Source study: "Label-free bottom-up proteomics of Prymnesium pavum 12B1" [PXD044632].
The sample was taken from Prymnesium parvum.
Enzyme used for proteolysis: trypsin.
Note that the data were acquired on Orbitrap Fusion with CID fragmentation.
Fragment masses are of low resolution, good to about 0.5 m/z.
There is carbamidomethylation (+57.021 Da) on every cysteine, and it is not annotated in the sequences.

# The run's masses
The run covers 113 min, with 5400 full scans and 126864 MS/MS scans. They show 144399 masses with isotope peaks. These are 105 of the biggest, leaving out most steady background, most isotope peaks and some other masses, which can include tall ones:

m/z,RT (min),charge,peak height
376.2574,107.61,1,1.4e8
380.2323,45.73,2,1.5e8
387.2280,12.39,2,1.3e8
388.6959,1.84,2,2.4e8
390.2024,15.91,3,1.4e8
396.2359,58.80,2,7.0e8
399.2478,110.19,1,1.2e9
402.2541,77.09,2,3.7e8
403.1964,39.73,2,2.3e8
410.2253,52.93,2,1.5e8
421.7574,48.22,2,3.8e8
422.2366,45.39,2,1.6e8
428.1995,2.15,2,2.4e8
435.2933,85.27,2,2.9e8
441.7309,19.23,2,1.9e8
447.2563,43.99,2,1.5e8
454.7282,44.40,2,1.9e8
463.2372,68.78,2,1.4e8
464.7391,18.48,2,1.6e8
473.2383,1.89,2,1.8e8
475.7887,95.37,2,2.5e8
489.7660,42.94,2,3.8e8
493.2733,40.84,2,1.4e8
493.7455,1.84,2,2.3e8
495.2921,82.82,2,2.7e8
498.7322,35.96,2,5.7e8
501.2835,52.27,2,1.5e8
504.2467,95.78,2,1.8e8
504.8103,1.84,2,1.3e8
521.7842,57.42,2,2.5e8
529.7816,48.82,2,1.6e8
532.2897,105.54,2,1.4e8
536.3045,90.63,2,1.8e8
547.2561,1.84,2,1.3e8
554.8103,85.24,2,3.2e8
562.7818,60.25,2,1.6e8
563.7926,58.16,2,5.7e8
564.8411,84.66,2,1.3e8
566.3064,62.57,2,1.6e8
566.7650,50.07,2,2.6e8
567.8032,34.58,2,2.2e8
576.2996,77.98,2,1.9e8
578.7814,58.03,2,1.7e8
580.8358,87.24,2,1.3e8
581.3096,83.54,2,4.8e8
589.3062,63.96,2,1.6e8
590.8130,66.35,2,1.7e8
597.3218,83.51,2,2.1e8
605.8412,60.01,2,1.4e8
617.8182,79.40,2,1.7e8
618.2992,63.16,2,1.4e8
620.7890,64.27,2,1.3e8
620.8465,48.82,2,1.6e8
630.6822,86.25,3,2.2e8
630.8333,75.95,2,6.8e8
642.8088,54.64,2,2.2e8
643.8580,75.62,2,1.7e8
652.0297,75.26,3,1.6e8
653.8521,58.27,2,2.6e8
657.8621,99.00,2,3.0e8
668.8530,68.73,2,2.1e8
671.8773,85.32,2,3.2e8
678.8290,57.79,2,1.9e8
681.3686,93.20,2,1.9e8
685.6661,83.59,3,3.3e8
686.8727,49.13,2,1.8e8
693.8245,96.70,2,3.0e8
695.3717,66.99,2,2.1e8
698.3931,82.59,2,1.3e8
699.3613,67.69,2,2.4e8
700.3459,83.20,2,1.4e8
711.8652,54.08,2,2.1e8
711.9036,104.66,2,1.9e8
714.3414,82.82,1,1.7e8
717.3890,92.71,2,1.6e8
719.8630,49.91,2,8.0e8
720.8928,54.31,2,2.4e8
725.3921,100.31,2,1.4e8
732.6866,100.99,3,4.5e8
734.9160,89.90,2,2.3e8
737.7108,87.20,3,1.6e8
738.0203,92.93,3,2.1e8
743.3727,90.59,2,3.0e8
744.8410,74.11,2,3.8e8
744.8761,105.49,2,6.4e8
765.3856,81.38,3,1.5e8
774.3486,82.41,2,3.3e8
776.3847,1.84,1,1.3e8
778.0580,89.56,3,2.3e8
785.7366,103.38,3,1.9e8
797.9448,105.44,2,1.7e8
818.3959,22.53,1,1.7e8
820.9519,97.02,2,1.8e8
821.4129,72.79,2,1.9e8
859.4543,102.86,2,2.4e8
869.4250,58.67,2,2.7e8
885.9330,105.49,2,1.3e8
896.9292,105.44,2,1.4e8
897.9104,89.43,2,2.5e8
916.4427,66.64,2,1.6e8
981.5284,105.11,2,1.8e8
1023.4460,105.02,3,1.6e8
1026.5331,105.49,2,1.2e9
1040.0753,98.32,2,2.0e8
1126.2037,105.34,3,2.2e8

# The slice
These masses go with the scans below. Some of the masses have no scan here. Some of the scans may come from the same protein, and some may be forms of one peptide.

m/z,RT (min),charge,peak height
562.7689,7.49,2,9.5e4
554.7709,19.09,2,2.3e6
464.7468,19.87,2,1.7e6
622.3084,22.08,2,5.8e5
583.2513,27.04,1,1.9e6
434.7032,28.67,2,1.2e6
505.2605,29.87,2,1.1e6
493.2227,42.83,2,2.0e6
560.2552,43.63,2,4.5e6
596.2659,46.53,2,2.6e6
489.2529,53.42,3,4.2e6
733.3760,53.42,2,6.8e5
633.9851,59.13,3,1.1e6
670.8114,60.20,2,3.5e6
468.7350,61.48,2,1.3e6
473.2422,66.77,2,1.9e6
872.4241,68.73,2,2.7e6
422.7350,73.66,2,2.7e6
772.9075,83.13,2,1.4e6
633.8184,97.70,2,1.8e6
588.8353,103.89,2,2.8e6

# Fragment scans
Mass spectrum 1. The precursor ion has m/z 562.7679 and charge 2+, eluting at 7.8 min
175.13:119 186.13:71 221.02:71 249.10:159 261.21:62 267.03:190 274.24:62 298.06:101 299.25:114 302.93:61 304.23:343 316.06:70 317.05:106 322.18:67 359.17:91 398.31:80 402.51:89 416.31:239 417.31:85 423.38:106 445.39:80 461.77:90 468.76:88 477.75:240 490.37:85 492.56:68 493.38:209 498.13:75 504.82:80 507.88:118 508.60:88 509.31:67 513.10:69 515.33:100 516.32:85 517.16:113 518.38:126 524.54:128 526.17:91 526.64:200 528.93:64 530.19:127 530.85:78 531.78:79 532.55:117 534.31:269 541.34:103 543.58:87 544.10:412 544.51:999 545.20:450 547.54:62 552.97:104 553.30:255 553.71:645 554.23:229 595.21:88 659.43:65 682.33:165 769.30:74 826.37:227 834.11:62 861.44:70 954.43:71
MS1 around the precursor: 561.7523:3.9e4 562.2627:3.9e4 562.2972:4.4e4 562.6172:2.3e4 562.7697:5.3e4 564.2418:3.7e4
Top hit: VAQGSSSSVM(ox)R
Probability: 99%
Could also be: none in contention
Assignments:
* 175.13 = y(1)
* 322.18 = y(2)
* 595.21 = y(5)
* 682.33 = y(6)
* 769.30 = y(7)
* 826.37 = y(8)
* 954.43 = y(9)
* 477.75 = y(9) 2+
* 299.25 = b(3)
* 530.19 = b(6)
* 304.23 = y(2)-H2O
* 553.71 = precursor-H2O 2+

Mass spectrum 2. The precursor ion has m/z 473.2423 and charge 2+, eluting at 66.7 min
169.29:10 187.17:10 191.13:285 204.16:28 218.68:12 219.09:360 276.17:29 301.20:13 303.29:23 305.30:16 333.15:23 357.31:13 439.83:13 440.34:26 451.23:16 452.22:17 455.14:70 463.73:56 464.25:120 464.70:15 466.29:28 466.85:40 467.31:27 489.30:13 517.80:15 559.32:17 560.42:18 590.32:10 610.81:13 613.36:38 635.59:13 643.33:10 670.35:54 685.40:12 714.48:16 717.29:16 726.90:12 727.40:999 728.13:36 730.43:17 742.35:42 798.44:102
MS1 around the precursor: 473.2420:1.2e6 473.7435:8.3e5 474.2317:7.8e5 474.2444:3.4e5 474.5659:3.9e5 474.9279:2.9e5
Top hit: FAGGFYVGK
Probability: 99%
Could also be: none in contention
Assignments:
* 204.16 = y(2)
* 303.29 = y(3)
* 466.29 = y(4)
* 613.36 = y(5)
* 670.35 = y(6)
* 727.40 = y(7)
* 798.44 = y(8)
* 219.09 = b(2)
* 276.17 = b(3)
* 333.15 = b(4)
* 742.35 = b(7)
* 191.13 = a(2)
* 464.25 = precursor-H2O 2+

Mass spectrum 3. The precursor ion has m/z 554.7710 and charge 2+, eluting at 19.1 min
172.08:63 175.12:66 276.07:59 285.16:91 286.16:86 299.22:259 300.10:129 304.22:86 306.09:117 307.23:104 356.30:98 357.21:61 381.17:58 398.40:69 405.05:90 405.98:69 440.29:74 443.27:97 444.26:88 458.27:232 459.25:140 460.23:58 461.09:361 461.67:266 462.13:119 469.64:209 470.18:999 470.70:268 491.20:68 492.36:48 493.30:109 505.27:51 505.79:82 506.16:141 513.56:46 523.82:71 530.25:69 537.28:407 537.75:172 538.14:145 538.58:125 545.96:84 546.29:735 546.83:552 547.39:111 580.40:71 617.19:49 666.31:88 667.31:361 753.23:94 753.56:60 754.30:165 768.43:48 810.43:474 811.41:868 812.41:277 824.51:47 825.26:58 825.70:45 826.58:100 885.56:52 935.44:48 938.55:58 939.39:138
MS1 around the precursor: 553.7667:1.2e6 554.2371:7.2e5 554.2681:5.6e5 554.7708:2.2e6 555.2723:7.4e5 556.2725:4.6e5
Against scan 1, this peptide measures about 15.99 Da lighter. Shared peaks include scan 1's b(3), b(6) and y(1). Shifted by that mass: scan 1's y(2) to 306.09, y(6) to 666.31, y(7) to 753.23, y(8) to 810.43, y(9) to 938.55.
Top hit: VAQGSSSSVMR
Probability: 99%
Could also be: none in contention
Assignments:
* 175.12 = y(1)
* 306.09 = y(2)
* 405.05 = y(3)
* 666.31 = y(6)
* 753.23 = y(7)
* 810.43 = y(8)
* 938.55 = y(9)
* 470.18 = y(9) 2+
* 505.27 = y(10) 2+
* 299.22 = b(3)
* 356.30 = b(4)
* 443.27 = b(5)
* 530.25 = b(6)
* 617.19 = b(7)
* 545.96 = precursor-H2O 2+

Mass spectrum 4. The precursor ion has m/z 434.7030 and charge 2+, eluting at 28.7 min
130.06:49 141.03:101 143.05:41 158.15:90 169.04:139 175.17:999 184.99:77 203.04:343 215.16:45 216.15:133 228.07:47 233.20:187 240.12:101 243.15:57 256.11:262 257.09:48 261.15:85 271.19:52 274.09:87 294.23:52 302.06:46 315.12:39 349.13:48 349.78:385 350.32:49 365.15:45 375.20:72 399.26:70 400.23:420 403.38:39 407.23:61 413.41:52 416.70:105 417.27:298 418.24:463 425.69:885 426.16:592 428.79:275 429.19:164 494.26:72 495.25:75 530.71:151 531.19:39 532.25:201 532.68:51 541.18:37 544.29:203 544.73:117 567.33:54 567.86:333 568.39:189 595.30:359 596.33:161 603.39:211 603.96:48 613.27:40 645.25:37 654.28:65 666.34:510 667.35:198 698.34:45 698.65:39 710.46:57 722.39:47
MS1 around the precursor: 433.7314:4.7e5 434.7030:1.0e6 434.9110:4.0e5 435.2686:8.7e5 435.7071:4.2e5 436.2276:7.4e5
Top hit: DSATEAFK
Probability: 99%
Could also be: none in contention
Assignments:
* 294.23 = y(2)
* 365.15 = y(3)
* 494.26 = y(4)
* 595.30 = y(5)
* 666.34 = y(6)
* 203.04 = b(2)
* 274.09 = b(3)
* 375.20 = b(4)
* 722.39 = b(7)
* 130.06 = y(1)-NH3
* 184.99 = b(2)-H2O
* 256.11 = b(3)-H2O
* 175.17 = a(2)
* 425.69 = precursor-H2O 2+
* 596.33 = y(5) isotope
* 667.35 = y(6) isotope

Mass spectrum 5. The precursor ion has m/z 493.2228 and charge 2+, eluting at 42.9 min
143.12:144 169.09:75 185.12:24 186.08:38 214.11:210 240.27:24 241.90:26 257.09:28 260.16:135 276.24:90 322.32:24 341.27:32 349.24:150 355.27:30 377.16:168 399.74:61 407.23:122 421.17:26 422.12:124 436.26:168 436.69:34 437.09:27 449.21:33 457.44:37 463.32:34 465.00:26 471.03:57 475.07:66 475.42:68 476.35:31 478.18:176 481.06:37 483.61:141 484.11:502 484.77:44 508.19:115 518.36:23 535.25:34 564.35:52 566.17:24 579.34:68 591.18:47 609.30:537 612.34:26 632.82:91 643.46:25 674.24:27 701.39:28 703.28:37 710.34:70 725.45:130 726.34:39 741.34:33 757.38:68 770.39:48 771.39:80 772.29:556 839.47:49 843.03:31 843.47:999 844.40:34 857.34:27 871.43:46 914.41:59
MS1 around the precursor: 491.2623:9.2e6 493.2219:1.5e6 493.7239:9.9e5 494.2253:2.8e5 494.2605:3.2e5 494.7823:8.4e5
Top hit: AAAYMAMEK
Probability: 99%
Could also be: none in contention
Assignments:
* 276.24 = y(2)
* 407.23 = y(3)
* 478.18 = y(4)
* 609.30 = y(5)
* 772.29 = y(6)
* 843.47 = y(7)
* 422.12 = y(7) 2+
* 914.41 = y(8)
* 143.12 = b(2)
* 214.11 = b(3)
* 377.16 = b(4)
* 508.19 = b(5)
* 579.34 = b(6)
* 710.34 = b(7)
* 839.47 = b(8)
* 186.08 = a(3)
* 349.24 = a(4)
* 484.11 = precursor-H2O 2+
* 844.40 = y(7) isotope

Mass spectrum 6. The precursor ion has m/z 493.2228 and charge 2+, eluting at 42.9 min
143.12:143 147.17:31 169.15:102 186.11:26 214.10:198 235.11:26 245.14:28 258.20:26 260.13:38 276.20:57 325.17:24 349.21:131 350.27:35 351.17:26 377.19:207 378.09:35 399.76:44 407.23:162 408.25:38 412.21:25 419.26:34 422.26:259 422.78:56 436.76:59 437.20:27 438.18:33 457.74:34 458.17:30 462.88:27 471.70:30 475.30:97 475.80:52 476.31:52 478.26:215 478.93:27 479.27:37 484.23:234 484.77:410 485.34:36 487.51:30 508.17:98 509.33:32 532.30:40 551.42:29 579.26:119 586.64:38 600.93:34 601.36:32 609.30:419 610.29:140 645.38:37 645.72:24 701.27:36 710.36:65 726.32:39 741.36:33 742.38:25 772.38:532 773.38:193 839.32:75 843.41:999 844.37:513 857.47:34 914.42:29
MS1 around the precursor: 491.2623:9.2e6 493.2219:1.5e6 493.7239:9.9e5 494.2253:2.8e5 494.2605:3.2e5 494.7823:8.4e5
Same precursor as scan 5 and at about the same time. Shared peaks include that scan's y(2), y(3), y(4), y(5), y(6), y(7), y(7) 2+ and y(8).
Top hit: AAAYMAMEK
Probability: 99%
Could also be: none in contention
Assignments:
* 147.17 = y(1)
* 276.20 = y(2)
* 407.23 = y(3)
* 478.26 = y(4)
* 609.30 = y(5)
* 772.38 = y(6)
* 843.41 = y(7)
* 422.26 = y(7) 2+
* 914.42 = y(8)
* 457.74 = y(8) 2+
* 143.12 = b(2)
* 214.10 = b(3)
* 377.19 = b(4)
* 508.17 = b(5)
* 579.26 = b(6)
* 710.36 = b(7)
* 839.32 = b(8)
* 258.20 = y(2)-H2O
* 186.11 = a(3)
* 349.21 = a(4)
* 484.23 = precursor-H2O 2+
* 378.09 = b(4) isotope
* 408.25 = y(3) isotope
* 509.33 = b(5) isotope
* 610.29 = y(5) isotope
* 773.38 = y(6) isotope
* 844.37 = y(7) isotope

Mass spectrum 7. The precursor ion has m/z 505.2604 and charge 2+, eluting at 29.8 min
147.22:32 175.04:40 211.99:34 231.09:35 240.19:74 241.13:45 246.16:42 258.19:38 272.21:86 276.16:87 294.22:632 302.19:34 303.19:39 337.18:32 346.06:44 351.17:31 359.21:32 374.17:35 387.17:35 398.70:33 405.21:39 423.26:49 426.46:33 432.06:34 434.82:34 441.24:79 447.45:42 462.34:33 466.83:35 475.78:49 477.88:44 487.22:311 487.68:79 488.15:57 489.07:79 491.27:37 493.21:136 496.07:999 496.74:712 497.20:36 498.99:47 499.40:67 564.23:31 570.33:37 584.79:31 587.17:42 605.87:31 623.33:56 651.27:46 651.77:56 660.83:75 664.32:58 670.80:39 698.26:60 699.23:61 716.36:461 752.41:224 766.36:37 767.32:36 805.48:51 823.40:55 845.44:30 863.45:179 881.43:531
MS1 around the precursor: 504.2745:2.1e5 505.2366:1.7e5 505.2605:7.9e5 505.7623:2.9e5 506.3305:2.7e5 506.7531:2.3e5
Top hit: KEESLEFK
Probability: 99%
Could also be: none in contention
Assignments:
* 147.22 = y(1)
* 294.22 = y(2)
* 423.26 = y(3)
* 623.33 = y(5)
* 752.41 = y(6)
* 881.43 = y(7)
* 258.19 = b(2)
* 387.17 = b(3)
* 716.36 = b(6)
* 863.45 = b(7)
* 276.16 = y(2)-H2O
* 405.21 = y(3)-H2O
* 240.19 = b(2)-H2O
* 570.33 = b(5)-NH3
* 698.26 = b(6)-H2O
* 845.44 = b(7)-H2O
* 359.21 = a(3)
* 496.07 = precursor-H2O 2+

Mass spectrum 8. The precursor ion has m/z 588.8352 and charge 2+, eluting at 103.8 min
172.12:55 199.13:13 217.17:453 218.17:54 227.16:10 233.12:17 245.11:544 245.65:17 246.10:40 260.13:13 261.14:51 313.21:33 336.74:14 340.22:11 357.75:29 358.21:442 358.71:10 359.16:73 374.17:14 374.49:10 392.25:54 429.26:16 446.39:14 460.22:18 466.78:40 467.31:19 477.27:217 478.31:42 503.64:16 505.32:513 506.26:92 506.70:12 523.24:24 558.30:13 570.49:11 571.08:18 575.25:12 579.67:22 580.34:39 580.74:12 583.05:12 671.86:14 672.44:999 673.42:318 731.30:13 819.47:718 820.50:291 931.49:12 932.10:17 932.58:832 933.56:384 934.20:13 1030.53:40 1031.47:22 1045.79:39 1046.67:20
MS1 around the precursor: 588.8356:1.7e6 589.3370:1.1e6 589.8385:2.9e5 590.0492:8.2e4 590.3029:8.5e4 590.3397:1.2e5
Top hit: MLLFPESVIK
Probability: 99%
Could also be: none in contention
Assignments:
* 672.44 = y(6)
* 819.47 = y(7)
* 932.58 = y(8)
* 466.78 = y(8) 2+
* 523.24 = y(9) 2+
* 245.11 = b(2)
* 358.21 = b(3)
* 505.32 = b(4)
* 1030.53 = b(9)
* 217.17 = a(2)
* 477.27 = a(4)
* 506.26 = b(4) isotope
* 673.42 = y(6) isotope
* 820.50 = y(7) isotope
* 933.56 = y(8) isotope
* 1031.47 = b(9) isotope

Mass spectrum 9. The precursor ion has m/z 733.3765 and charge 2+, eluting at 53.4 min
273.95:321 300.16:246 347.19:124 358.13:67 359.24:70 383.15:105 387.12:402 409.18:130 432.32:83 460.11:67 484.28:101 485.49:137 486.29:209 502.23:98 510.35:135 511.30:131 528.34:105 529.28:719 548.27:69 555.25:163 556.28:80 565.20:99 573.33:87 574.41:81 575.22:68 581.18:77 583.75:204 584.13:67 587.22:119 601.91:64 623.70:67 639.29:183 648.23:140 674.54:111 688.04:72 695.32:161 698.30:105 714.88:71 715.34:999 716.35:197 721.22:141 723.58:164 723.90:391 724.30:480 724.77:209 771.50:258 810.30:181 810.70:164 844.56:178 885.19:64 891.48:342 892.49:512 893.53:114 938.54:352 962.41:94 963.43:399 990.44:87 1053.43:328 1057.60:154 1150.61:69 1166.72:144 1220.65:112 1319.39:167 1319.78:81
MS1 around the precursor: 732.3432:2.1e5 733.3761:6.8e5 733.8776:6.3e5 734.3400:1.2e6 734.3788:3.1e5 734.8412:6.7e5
Top hit: GLELDKDNATYVK
Probability: 99%
Could also be: none in contention
Assignments:
* 409.18 = y(3)
* 510.35 = y(4)
* 581.18 = y(5)
* 695.32 = y(6)
* 810.30 = y(7)
* 938.54 = y(8)
* 1053.43 = y(9)
* 1166.72 = y(10)
* 583.75 = y(10) 2+
* 648.23 = y(11) 2+
* 300.16 = b(3)
* 528.34 = b(5)
* 771.50 = b(7)
* 885.19 = b(8)
* 1057.60 = b(10)
* 529.28 = b(10) 2+
* 1220.65 = b(11)
* 1319.78 = b(12)
* 639.29 = b(6)-NH3 or y(11)-H2O 2+
* 724.30 = precursor-H2O 2+

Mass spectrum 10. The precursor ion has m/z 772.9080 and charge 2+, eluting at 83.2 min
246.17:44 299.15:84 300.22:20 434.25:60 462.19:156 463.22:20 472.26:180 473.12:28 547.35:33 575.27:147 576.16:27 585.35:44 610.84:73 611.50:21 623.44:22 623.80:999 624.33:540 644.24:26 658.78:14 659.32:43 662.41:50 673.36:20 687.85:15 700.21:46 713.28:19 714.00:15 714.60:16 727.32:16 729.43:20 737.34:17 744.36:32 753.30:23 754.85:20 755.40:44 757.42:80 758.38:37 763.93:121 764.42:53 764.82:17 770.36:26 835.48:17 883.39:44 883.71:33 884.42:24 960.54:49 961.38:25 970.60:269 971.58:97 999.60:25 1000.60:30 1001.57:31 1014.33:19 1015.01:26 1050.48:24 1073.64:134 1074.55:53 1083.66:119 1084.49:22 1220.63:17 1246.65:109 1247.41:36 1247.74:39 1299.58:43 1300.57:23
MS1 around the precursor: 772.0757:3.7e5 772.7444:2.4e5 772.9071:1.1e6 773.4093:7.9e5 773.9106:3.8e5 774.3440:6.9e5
Top hit: (pyro)-QAAAHLSLGQLPEAR
Probability: 99%
Could also be: none in contention
Assignments:
* 246.17 = y(2)
* 472.26 = y(4)
* 585.35 = y(5)
* 770.36 = y(7)
* 970.60 = y(9)
* 1083.66 = y(10)
* 610.84 = y(11) 2+
* 462.19 = b(5)
* 575.27 = b(6)
* 662.41 = b(7)
* 960.54 = b(10)
* 1073.64 = b(11)
* 1299.58 = b(13)
* 644.24 = b(7)-H2O
* 757.42 = b(8)-H2O
* 434.25 = a(5)
* 547.35 = a(6)
* 763.93 = precursor-H2O 2+
* 463.22 = b(5) isotope
* 473.12 = y(4) isotope
* 576.16 = b(6) isotope
* 961.38 = b(10) isotope
* 971.58 = y(9) isotope
* 1074.55 = b(11) isotope
* 1084.49 = y(10) isotope
* 1300.57 = b(13) isotope

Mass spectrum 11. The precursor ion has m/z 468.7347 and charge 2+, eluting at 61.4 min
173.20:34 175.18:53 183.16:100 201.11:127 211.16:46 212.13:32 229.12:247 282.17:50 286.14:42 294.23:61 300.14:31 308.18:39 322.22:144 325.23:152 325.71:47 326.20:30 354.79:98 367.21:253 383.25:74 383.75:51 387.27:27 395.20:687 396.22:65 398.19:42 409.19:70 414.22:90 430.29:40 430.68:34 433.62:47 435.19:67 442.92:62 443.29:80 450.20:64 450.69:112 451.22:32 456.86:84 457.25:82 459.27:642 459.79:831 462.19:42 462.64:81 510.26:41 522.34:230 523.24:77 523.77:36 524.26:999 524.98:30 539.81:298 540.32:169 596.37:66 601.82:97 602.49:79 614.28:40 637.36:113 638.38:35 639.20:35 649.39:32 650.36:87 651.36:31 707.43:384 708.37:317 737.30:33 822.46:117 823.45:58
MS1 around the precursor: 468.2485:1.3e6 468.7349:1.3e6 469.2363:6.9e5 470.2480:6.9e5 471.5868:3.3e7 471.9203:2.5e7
Top hit: EVAIDDFK
Probability: 99%
Could also be: none in contention
Assignments:
* 294.23 = y(2)
* 409.19 = y(3)
* 524.26 = y(4)
* 637.36 = y(5)
* 708.37 = y(6)
* 354.79 = y(6) 2+
* 229.12 = b(2)
* 300.14 = b(3)
* 211.16 = b(2)-H2O
* 282.17 = b(3)-H2O
* 510.26 = b(5)-H2O
* 201.11 = a(2)
* 395.20 = b(4)-H2O or y(7)-H2O 2+
* 459.79 = precursor-H2O 2+
* 638.38 = y(5) isotope

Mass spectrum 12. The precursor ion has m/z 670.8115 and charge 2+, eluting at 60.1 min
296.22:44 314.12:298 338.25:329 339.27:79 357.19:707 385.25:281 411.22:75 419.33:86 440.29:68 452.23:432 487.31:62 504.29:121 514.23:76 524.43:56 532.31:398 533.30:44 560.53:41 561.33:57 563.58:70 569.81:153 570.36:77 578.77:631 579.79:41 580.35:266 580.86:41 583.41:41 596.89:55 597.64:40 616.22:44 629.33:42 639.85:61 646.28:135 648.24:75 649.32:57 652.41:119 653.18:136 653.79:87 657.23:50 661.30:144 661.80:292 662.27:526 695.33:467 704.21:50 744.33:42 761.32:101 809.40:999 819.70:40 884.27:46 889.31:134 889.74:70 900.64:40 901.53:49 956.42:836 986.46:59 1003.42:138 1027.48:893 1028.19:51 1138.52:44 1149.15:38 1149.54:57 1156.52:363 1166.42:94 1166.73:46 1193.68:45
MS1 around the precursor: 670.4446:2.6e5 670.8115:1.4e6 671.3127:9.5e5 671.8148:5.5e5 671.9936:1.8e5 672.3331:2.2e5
Top hit: AIEAFNDQNYR
Probability: 99%
Could also be: none in contention
Assignments:
* 338.25 = y(2)
* 452.23 = y(3)
* 580.35 = y(4)
* 695.33 = y(5)
* 809.40 = y(6)
* 956.42 = y(7)
* 1027.48 = y(8)
* 1156.52 = y(9)
* 578.77 = y(9) 2+
* 314.12 = b(3)
* 385.25 = b(4)
* 532.31 = b(5)
* 646.28 = b(6)
* 761.32 = b(7)
* 889.31 = b(8)
* 1003.42 = b(9)
* 1166.42 = b(10)
* 569.81 = y(9)-H2O 2+
* 296.22 = b(3)-H2O
* 629.33 = b(6)-NH3
* 744.33 = b(7)-NH3
* 986.46 = b(9)-NH3
* 1149.54 = b(10)-NH3
* 357.19 = a(4)
* 504.29 = a(5)
* 661.80 = precursor-H2O 2+
* 533.30 = b(5) isotope

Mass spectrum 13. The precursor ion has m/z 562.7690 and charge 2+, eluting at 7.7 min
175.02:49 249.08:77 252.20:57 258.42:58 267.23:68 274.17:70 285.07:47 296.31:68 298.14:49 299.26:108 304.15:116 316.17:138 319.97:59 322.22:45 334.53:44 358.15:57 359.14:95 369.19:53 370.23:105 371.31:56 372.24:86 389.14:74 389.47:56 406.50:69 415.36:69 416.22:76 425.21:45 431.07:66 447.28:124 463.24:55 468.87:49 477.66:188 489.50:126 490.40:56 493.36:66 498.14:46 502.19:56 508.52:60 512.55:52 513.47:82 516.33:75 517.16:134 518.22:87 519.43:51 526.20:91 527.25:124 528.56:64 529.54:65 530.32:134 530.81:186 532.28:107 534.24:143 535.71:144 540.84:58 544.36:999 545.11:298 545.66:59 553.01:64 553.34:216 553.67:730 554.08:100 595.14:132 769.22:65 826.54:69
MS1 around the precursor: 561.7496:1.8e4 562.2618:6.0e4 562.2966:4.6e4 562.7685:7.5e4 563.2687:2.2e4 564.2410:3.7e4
Same precursor as scan 1 and at about the same time. The peaks in common include scan 1's b(3), b(6), y(1), y(2), y(5) and y(8).
Top hit: VAQGSSSSVM(ox)R
Probability: 99%
Could also be: none in contention
Assignments:
* 175.02 = y(1)
* 322.22 = y(2)
* 595.14 = y(5)
* 826.54 = y(8)
* 299.26 = b(3)
* 530.32 = b(6)
* 304.15 = y(2)-H2O
* 425.21 = b(5)-H2O
* 513.47 = y(10) 2+ or b(6)-NH3
* 553.67 = precursor-H2O 2+

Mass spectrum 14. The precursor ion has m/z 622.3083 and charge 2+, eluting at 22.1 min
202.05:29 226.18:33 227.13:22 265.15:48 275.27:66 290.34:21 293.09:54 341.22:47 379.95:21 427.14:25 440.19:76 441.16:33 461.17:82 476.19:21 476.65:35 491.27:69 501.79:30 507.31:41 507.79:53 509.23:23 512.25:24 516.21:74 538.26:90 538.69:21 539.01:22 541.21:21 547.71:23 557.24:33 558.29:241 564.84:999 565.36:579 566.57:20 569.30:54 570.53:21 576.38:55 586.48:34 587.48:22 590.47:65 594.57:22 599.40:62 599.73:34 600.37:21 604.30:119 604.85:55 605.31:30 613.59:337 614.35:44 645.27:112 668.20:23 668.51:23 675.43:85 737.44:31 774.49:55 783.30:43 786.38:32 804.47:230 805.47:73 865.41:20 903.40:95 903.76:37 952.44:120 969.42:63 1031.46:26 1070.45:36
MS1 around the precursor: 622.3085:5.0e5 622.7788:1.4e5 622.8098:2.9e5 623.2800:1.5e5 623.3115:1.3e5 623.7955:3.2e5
Top hit: DPQVEVDGEKK
Probability: 99%
Could also be: none in contention
Assignments:
* 275.27 = y(2)
* 461.17 = y(4)
* 576.38 = y(5)
* 675.43 = y(6)
* 804.47 = y(7)
* 903.40 = y(8)
* 564.84 = y(10) 2+
* 341.22 = b(3)
* 440.19 = b(4)
* 569.30 = b(5)
* 668.51 = b(6)
* 783.30 = b(7)
* 969.42 = b(9)
* 558.29 = y(5)-H2O
* 786.38 = y(7)-H2O
* 952.44 = b(9)-NH3
* 613.59 = precursor-H2O 2+
* 805.47 = y(7) isotope

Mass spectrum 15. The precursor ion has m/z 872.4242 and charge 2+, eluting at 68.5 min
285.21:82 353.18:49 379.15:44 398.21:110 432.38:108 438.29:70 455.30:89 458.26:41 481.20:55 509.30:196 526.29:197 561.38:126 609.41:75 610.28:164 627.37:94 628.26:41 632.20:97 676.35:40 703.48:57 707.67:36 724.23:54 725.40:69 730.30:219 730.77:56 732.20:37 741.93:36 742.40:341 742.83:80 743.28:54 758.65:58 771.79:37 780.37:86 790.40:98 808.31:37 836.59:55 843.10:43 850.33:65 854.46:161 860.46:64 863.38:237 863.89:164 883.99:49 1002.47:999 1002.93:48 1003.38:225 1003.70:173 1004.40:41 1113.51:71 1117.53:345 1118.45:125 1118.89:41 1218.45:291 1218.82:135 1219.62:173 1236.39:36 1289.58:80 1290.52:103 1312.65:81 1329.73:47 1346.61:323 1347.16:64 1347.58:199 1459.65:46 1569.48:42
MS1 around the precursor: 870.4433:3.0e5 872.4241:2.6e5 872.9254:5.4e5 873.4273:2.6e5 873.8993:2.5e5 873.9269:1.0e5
Top hit: ANVLGATDPDSAAEGSIR
Probability: 99%
Could also be: none in contention
Assignments:
* 432.38 = y(4)
* 561.38 = y(5)
* 632.20 = y(6)
* 703.48 = y(7)
* 790.40 = y(8)
* 1002.47 = y(10)
* 1117.53 = y(11)
* 1218.45 = y(12)
* 1289.58 = y(13)
* 1346.61 = y(14)
* 1459.65 = y(15)
* 730.30 = y(15) 2+
* 780.37 = y(16) 2+
* 285.21 = b(3)
* 398.21 = b(4)
* 455.30 = b(5)
* 526.29 = b(6)
* 627.37 = b(7)
* 742.40 = b(8)
* 1312.65 = b(14)
* 1329.73 = y(14)-NH3
* 438.29 = b(5)-NH3
* 509.30 = b(6)-NH3
* 609.41 = b(7)-H2O
* 610.28 = b(7)-NH3
* 724.23 = b(8)-H2O
* 725.40 = b(8)-NH3
* 863.38 = precursor-H2O 2+
* 628.26 = b(7) isotope
* 1118.45 = y(11) isotope

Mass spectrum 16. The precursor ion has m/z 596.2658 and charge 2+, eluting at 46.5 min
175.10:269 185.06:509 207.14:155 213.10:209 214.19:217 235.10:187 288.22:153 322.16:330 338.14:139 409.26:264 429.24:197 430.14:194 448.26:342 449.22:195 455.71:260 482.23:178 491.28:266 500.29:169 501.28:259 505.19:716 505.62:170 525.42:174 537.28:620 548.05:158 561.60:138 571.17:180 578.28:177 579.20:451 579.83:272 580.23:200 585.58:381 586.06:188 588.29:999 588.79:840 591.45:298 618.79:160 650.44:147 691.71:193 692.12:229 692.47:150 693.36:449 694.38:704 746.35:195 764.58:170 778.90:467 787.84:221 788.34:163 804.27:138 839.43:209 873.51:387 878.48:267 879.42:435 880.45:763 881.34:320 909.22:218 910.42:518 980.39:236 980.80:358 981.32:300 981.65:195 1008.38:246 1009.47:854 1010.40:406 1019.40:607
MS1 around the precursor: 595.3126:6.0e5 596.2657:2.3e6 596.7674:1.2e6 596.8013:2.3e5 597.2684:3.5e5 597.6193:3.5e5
Top hit: ALEDADECIR
Probability: 90%
Could also be: none in contention
Assignments:
* 175.10 = y(1)
* 288.22 = y(2)
* 448.26 = y(3)
* 692.12 = y(5)
* 878.48 = y(7)
* 185.06 = b(2)
* 429.24 = b(4)
* 500.29 = b(5)
* 746.35 = y(6)-NH3
* 482.23 = b(5)-H2O

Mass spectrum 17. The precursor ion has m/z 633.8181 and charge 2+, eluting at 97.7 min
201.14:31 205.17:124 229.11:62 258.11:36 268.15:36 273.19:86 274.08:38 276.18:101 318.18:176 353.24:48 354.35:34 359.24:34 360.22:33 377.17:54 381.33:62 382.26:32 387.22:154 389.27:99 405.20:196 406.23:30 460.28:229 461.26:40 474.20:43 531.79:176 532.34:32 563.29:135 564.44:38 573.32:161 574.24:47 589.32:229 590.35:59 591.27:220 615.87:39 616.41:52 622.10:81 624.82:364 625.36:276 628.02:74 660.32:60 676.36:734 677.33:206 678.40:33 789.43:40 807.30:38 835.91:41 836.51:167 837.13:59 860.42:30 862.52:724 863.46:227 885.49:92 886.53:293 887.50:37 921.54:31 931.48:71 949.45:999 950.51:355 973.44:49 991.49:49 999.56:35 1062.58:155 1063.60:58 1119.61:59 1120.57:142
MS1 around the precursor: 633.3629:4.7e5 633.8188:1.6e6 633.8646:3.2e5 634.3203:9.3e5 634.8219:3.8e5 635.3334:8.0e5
Top hit: FGLSWSEALEK
Probability: 99%
Could also be: none in contention
Assignments:
* 276.18 = y(2)
* 389.27 = y(3)
* 460.28 = y(4)
* 589.32 = y(5)
* 676.36 = y(6)
* 862.52 = y(7)
* 949.45 = y(8)
* 1062.58 = y(9)
* 531.79 = y(9) 2+
* 1119.61 = y(10)
* 205.17 = b(2)
* 318.18 = b(3)
* 405.20 = b(4)
* 591.27 = b(5)
* 807.30 = b(7)
* 991.49 = b(9)
* 1120.57 = b(10)
* 258.11 = y(2)-H2O
* 931.48 = y(8)-H2O
* 387.22 = b(4)-H2O
* 573.32 = b(5)-H2O
* 660.32 = b(6)-H2O
* 789.43 = b(7)-H2O
* 860.42 = b(8)-H2O
* 973.44 = b(9)-H2O
* 377.17 = a(4)
* 563.29 = a(5)
* 624.82 = precursor-H2O 2+
* 406.23 = b(4) isotope
* 461.26 = y(4) isotope
* 574.24 = b(5)-H2O isotope
* 590.35 = y(5) isotope
* 677.33 = y(6) isotope
* 863.46 = y(7) isotope
* 950.51 = y(8) isotope
* 1063.60 = y(9) isotope

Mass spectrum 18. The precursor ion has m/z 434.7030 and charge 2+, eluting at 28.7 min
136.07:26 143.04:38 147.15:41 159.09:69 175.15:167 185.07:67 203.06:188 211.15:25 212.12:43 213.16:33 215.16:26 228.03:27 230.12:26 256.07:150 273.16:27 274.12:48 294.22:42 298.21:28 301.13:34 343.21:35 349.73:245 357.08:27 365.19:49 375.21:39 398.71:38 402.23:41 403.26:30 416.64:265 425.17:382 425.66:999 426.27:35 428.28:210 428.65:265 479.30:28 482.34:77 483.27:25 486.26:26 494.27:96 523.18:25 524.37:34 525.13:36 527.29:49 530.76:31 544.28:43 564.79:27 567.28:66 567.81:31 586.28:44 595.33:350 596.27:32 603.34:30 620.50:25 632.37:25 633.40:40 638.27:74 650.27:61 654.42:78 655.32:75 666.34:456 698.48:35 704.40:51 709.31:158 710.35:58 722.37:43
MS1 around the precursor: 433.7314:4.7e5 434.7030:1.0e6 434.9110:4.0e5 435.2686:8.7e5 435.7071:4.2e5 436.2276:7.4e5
The same precursor as scan 4 and at about the same time. The peaks in common include scan 4's b(3), b(4), b(7), y(2), y(3), y(4), y(5) and y(6).
Top hit: DSATEAFK
Probability: 99%
Could also be: none in contention
Assignments:
* 147.15 = y(1)
* 294.22 = y(2)
* 365.19 = y(3)
* 494.27 = y(4)
* 595.33 = y(5)
* 666.34 = y(6)
* 203.06 = b(2)
* 274.12 = b(3)
* 375.21 = b(4)
* 722.37 = b(7)
* 185.07 = b(2)-H2O
* 256.07 = b(3)-H2O
* 486.26 = b(5)-H2O
* 175.15 = a(2)
* 425.66 = precursor-H2O 2+
* 596.27 = y(5) isotope

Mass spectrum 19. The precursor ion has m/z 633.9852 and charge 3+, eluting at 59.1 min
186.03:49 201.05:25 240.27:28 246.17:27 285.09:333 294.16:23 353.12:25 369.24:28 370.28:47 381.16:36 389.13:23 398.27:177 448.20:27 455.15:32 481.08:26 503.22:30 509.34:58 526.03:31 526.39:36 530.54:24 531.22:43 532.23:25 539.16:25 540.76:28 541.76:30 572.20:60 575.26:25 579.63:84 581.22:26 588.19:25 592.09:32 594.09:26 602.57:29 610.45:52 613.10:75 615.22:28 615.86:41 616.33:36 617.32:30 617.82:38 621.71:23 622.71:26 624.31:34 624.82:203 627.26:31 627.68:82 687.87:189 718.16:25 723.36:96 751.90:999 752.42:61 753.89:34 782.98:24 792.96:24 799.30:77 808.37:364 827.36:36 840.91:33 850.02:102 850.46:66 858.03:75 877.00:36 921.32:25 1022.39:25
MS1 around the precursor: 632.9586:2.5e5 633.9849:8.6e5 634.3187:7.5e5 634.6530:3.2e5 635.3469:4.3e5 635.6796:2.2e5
Against scan 15, this peptide measures about 156.10 Da heavier. Shared peaks include scan 15's b(3), b(4), b(5), b(6) and b(7). Shifted by that mass, divided by the ion's charge: scan 15's y(4) to 588.19 (y(5) here), y(15) 2+ to 808.37 (y(16) 2+ here), y(16) 2+ to 858.03 (y(17) 2+ here).
Top hit: ANVLGATDPDSAAEGSIRR
Probability: 99%
Could also be: none in contention
Assignments:
* 588.19 = y(5)
* 579.63 = y(11) 2+
* 687.87 = y(13) 2+
* 723.36 = y(14) 2+
* 751.90 = y(15) 2+
* 808.37 = y(16) 2+
* 858.03 = y(17) 2+
* 186.03 = b(2)
* 285.09 = b(3)
* 398.27 = b(4)
* 455.15 = b(5)
* 526.39 = b(6)
* 627.26 = b(7)

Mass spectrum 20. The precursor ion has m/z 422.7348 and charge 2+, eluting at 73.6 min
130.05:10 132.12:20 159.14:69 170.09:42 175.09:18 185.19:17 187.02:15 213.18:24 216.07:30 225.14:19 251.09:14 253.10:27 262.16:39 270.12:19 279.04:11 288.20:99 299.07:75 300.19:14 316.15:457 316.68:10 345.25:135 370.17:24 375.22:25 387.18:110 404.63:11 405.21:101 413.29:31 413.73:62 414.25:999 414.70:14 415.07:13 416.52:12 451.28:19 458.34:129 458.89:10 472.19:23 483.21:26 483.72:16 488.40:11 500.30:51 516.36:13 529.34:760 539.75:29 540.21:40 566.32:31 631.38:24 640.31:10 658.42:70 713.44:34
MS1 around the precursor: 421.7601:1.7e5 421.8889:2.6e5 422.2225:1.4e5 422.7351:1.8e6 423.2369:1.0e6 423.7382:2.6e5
Top hit: WEALGLR
Probability: 99%
Could also be: none in contention
Assignments:
* 345.25 = y(3)
* 458.34 = y(4)
* 529.34 = y(5)
* 658.42 = y(6)
* 316.15 = b(2)
* 387.18 = b(3)
* 500.30 = b(4)
* 370.17 = b(3)-NH3
* 288.20 = y(2) or a(2)
* 413.73 = precursor-H2O 2+

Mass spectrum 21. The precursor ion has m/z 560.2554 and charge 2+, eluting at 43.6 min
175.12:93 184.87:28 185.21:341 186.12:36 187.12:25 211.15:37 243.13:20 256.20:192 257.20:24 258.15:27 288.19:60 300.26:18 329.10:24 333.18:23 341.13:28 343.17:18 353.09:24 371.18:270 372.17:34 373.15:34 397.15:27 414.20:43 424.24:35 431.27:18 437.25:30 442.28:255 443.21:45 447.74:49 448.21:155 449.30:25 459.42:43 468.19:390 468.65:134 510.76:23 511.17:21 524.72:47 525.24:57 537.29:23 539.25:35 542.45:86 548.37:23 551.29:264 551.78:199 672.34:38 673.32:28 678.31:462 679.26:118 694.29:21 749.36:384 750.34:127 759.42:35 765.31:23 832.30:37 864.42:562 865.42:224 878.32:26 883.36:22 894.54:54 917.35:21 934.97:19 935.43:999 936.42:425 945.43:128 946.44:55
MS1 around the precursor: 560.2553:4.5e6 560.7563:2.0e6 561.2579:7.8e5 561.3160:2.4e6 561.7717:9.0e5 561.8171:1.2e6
Top hit: ALADADDCIR
Probability: 99%
Could also be: none in contention
Assignments:
* 175.12 = y(1)
* 288.19 = y(2)
* 448.21 = y(3)
* 678.31 = y(5)
* 749.36 = y(6)
* 864.42 = y(7)
* 935.43 = y(8)
* 468.19 = y(8) 2+
* 524.72 = y(9) 2+
* 185.21 = b(2)
* 256.20 = b(3)
* 371.18 = b(4)
* 442.28 = b(5)
* 672.34 = b(7)
* 832.30 = b(8)
* 945.43 = b(9)
* 431.27 = y(3)-NH3
* 424.24 = b(5)-H2O
* 539.25 = b(6)-H2O
* 551.29 = precursor-H2O 2+
* 372.17 = b(4) isotope
* 443.21 = b(5) isotope
* 449.30 = y(3) isotope
* 679.26 = y(5) isotope
* 750.34 = y(6) isotope
* 865.42 = y(7) isotope
* 936.42 = y(8) isotope
* 946.44 = b(9) isotope

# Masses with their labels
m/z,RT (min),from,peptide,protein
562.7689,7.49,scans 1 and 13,VAQGSSSSVM(ox)R,DUF2470 domain-containing protein (A0AB34JSR0)
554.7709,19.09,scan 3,VAQGSSSSVMR,DUF2470 domain-containing protein (A0AB34JSR0)
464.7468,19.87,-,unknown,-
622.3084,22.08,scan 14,DPQVEVDGEKK,Uncharacterized protein (A0AB34J5M3)
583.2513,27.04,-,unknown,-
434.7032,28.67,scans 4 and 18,DSATEAFK,Uncharacterized protein (A0AB34J5M3)
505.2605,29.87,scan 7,KEESLEFK,Uncharacterized protein (A0AB34J5M3)
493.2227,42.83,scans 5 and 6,AAAYMAMEK,Uncharacterized protein (A0AB34J5M3)
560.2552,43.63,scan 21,ALADADDCIR,Uncharacterized protein (A0AB34J5M3)
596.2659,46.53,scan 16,ALEDADECIR,Uncharacterized protein (A0AB34J5M3)
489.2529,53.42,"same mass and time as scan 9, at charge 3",GLELDKDNATYVK,Uncharacterized protein (A0AB34J5M3)
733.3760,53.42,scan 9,GLELDKDNATYVK,Uncharacterized protein (A0AB34J5M3)
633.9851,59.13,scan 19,ANVLGATDPDSAAEGSIRR,Uncharacterized protein (A0AB34J5M3)
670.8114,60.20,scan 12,AIEAFNDQNYR,Uncharacterized protein (A0AB34J5M3)
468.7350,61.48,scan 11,EVAIDDFK,Uncharacterized protein (A0AB34J5M3)
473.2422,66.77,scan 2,FAGGFYVGK,Uncharacterized protein (A0AB34J5M3)
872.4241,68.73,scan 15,ANVLGATDPDSAAEGSIR,Uncharacterized protein (A0AB34J5M3)
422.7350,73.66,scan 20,WEALGLR,Uncharacterized protein (A0AB34J5M3)
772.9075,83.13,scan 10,(pyro)-QAAAHLSLGQLPEAR,Uncharacterized protein (A0AB34J5M3)
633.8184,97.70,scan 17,FGLSWSEALEK,Uncharacterized protein (A0AB34J5M3)
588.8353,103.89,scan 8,MLLFPESVIK,Uncharacterized protein (A0AB34J5M3)

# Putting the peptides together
- Scans 2, 4, 5, 6, 7, 8, 9, 10, 11, 12, 14, 15, 16, 17, 18, 19, 20 and 21: 16 peptides of Uncharacterized protein (AB1Y20_005325, A0AB34J5M3). These scans cover residues 102-120, 126-132, 188-198, 313-323, 359-367, 413-422, 430-437, 557-567, 603-612, 644-656, 673-680, 717-725, 750-764, 797-804 and 845-854 of its 919 residues.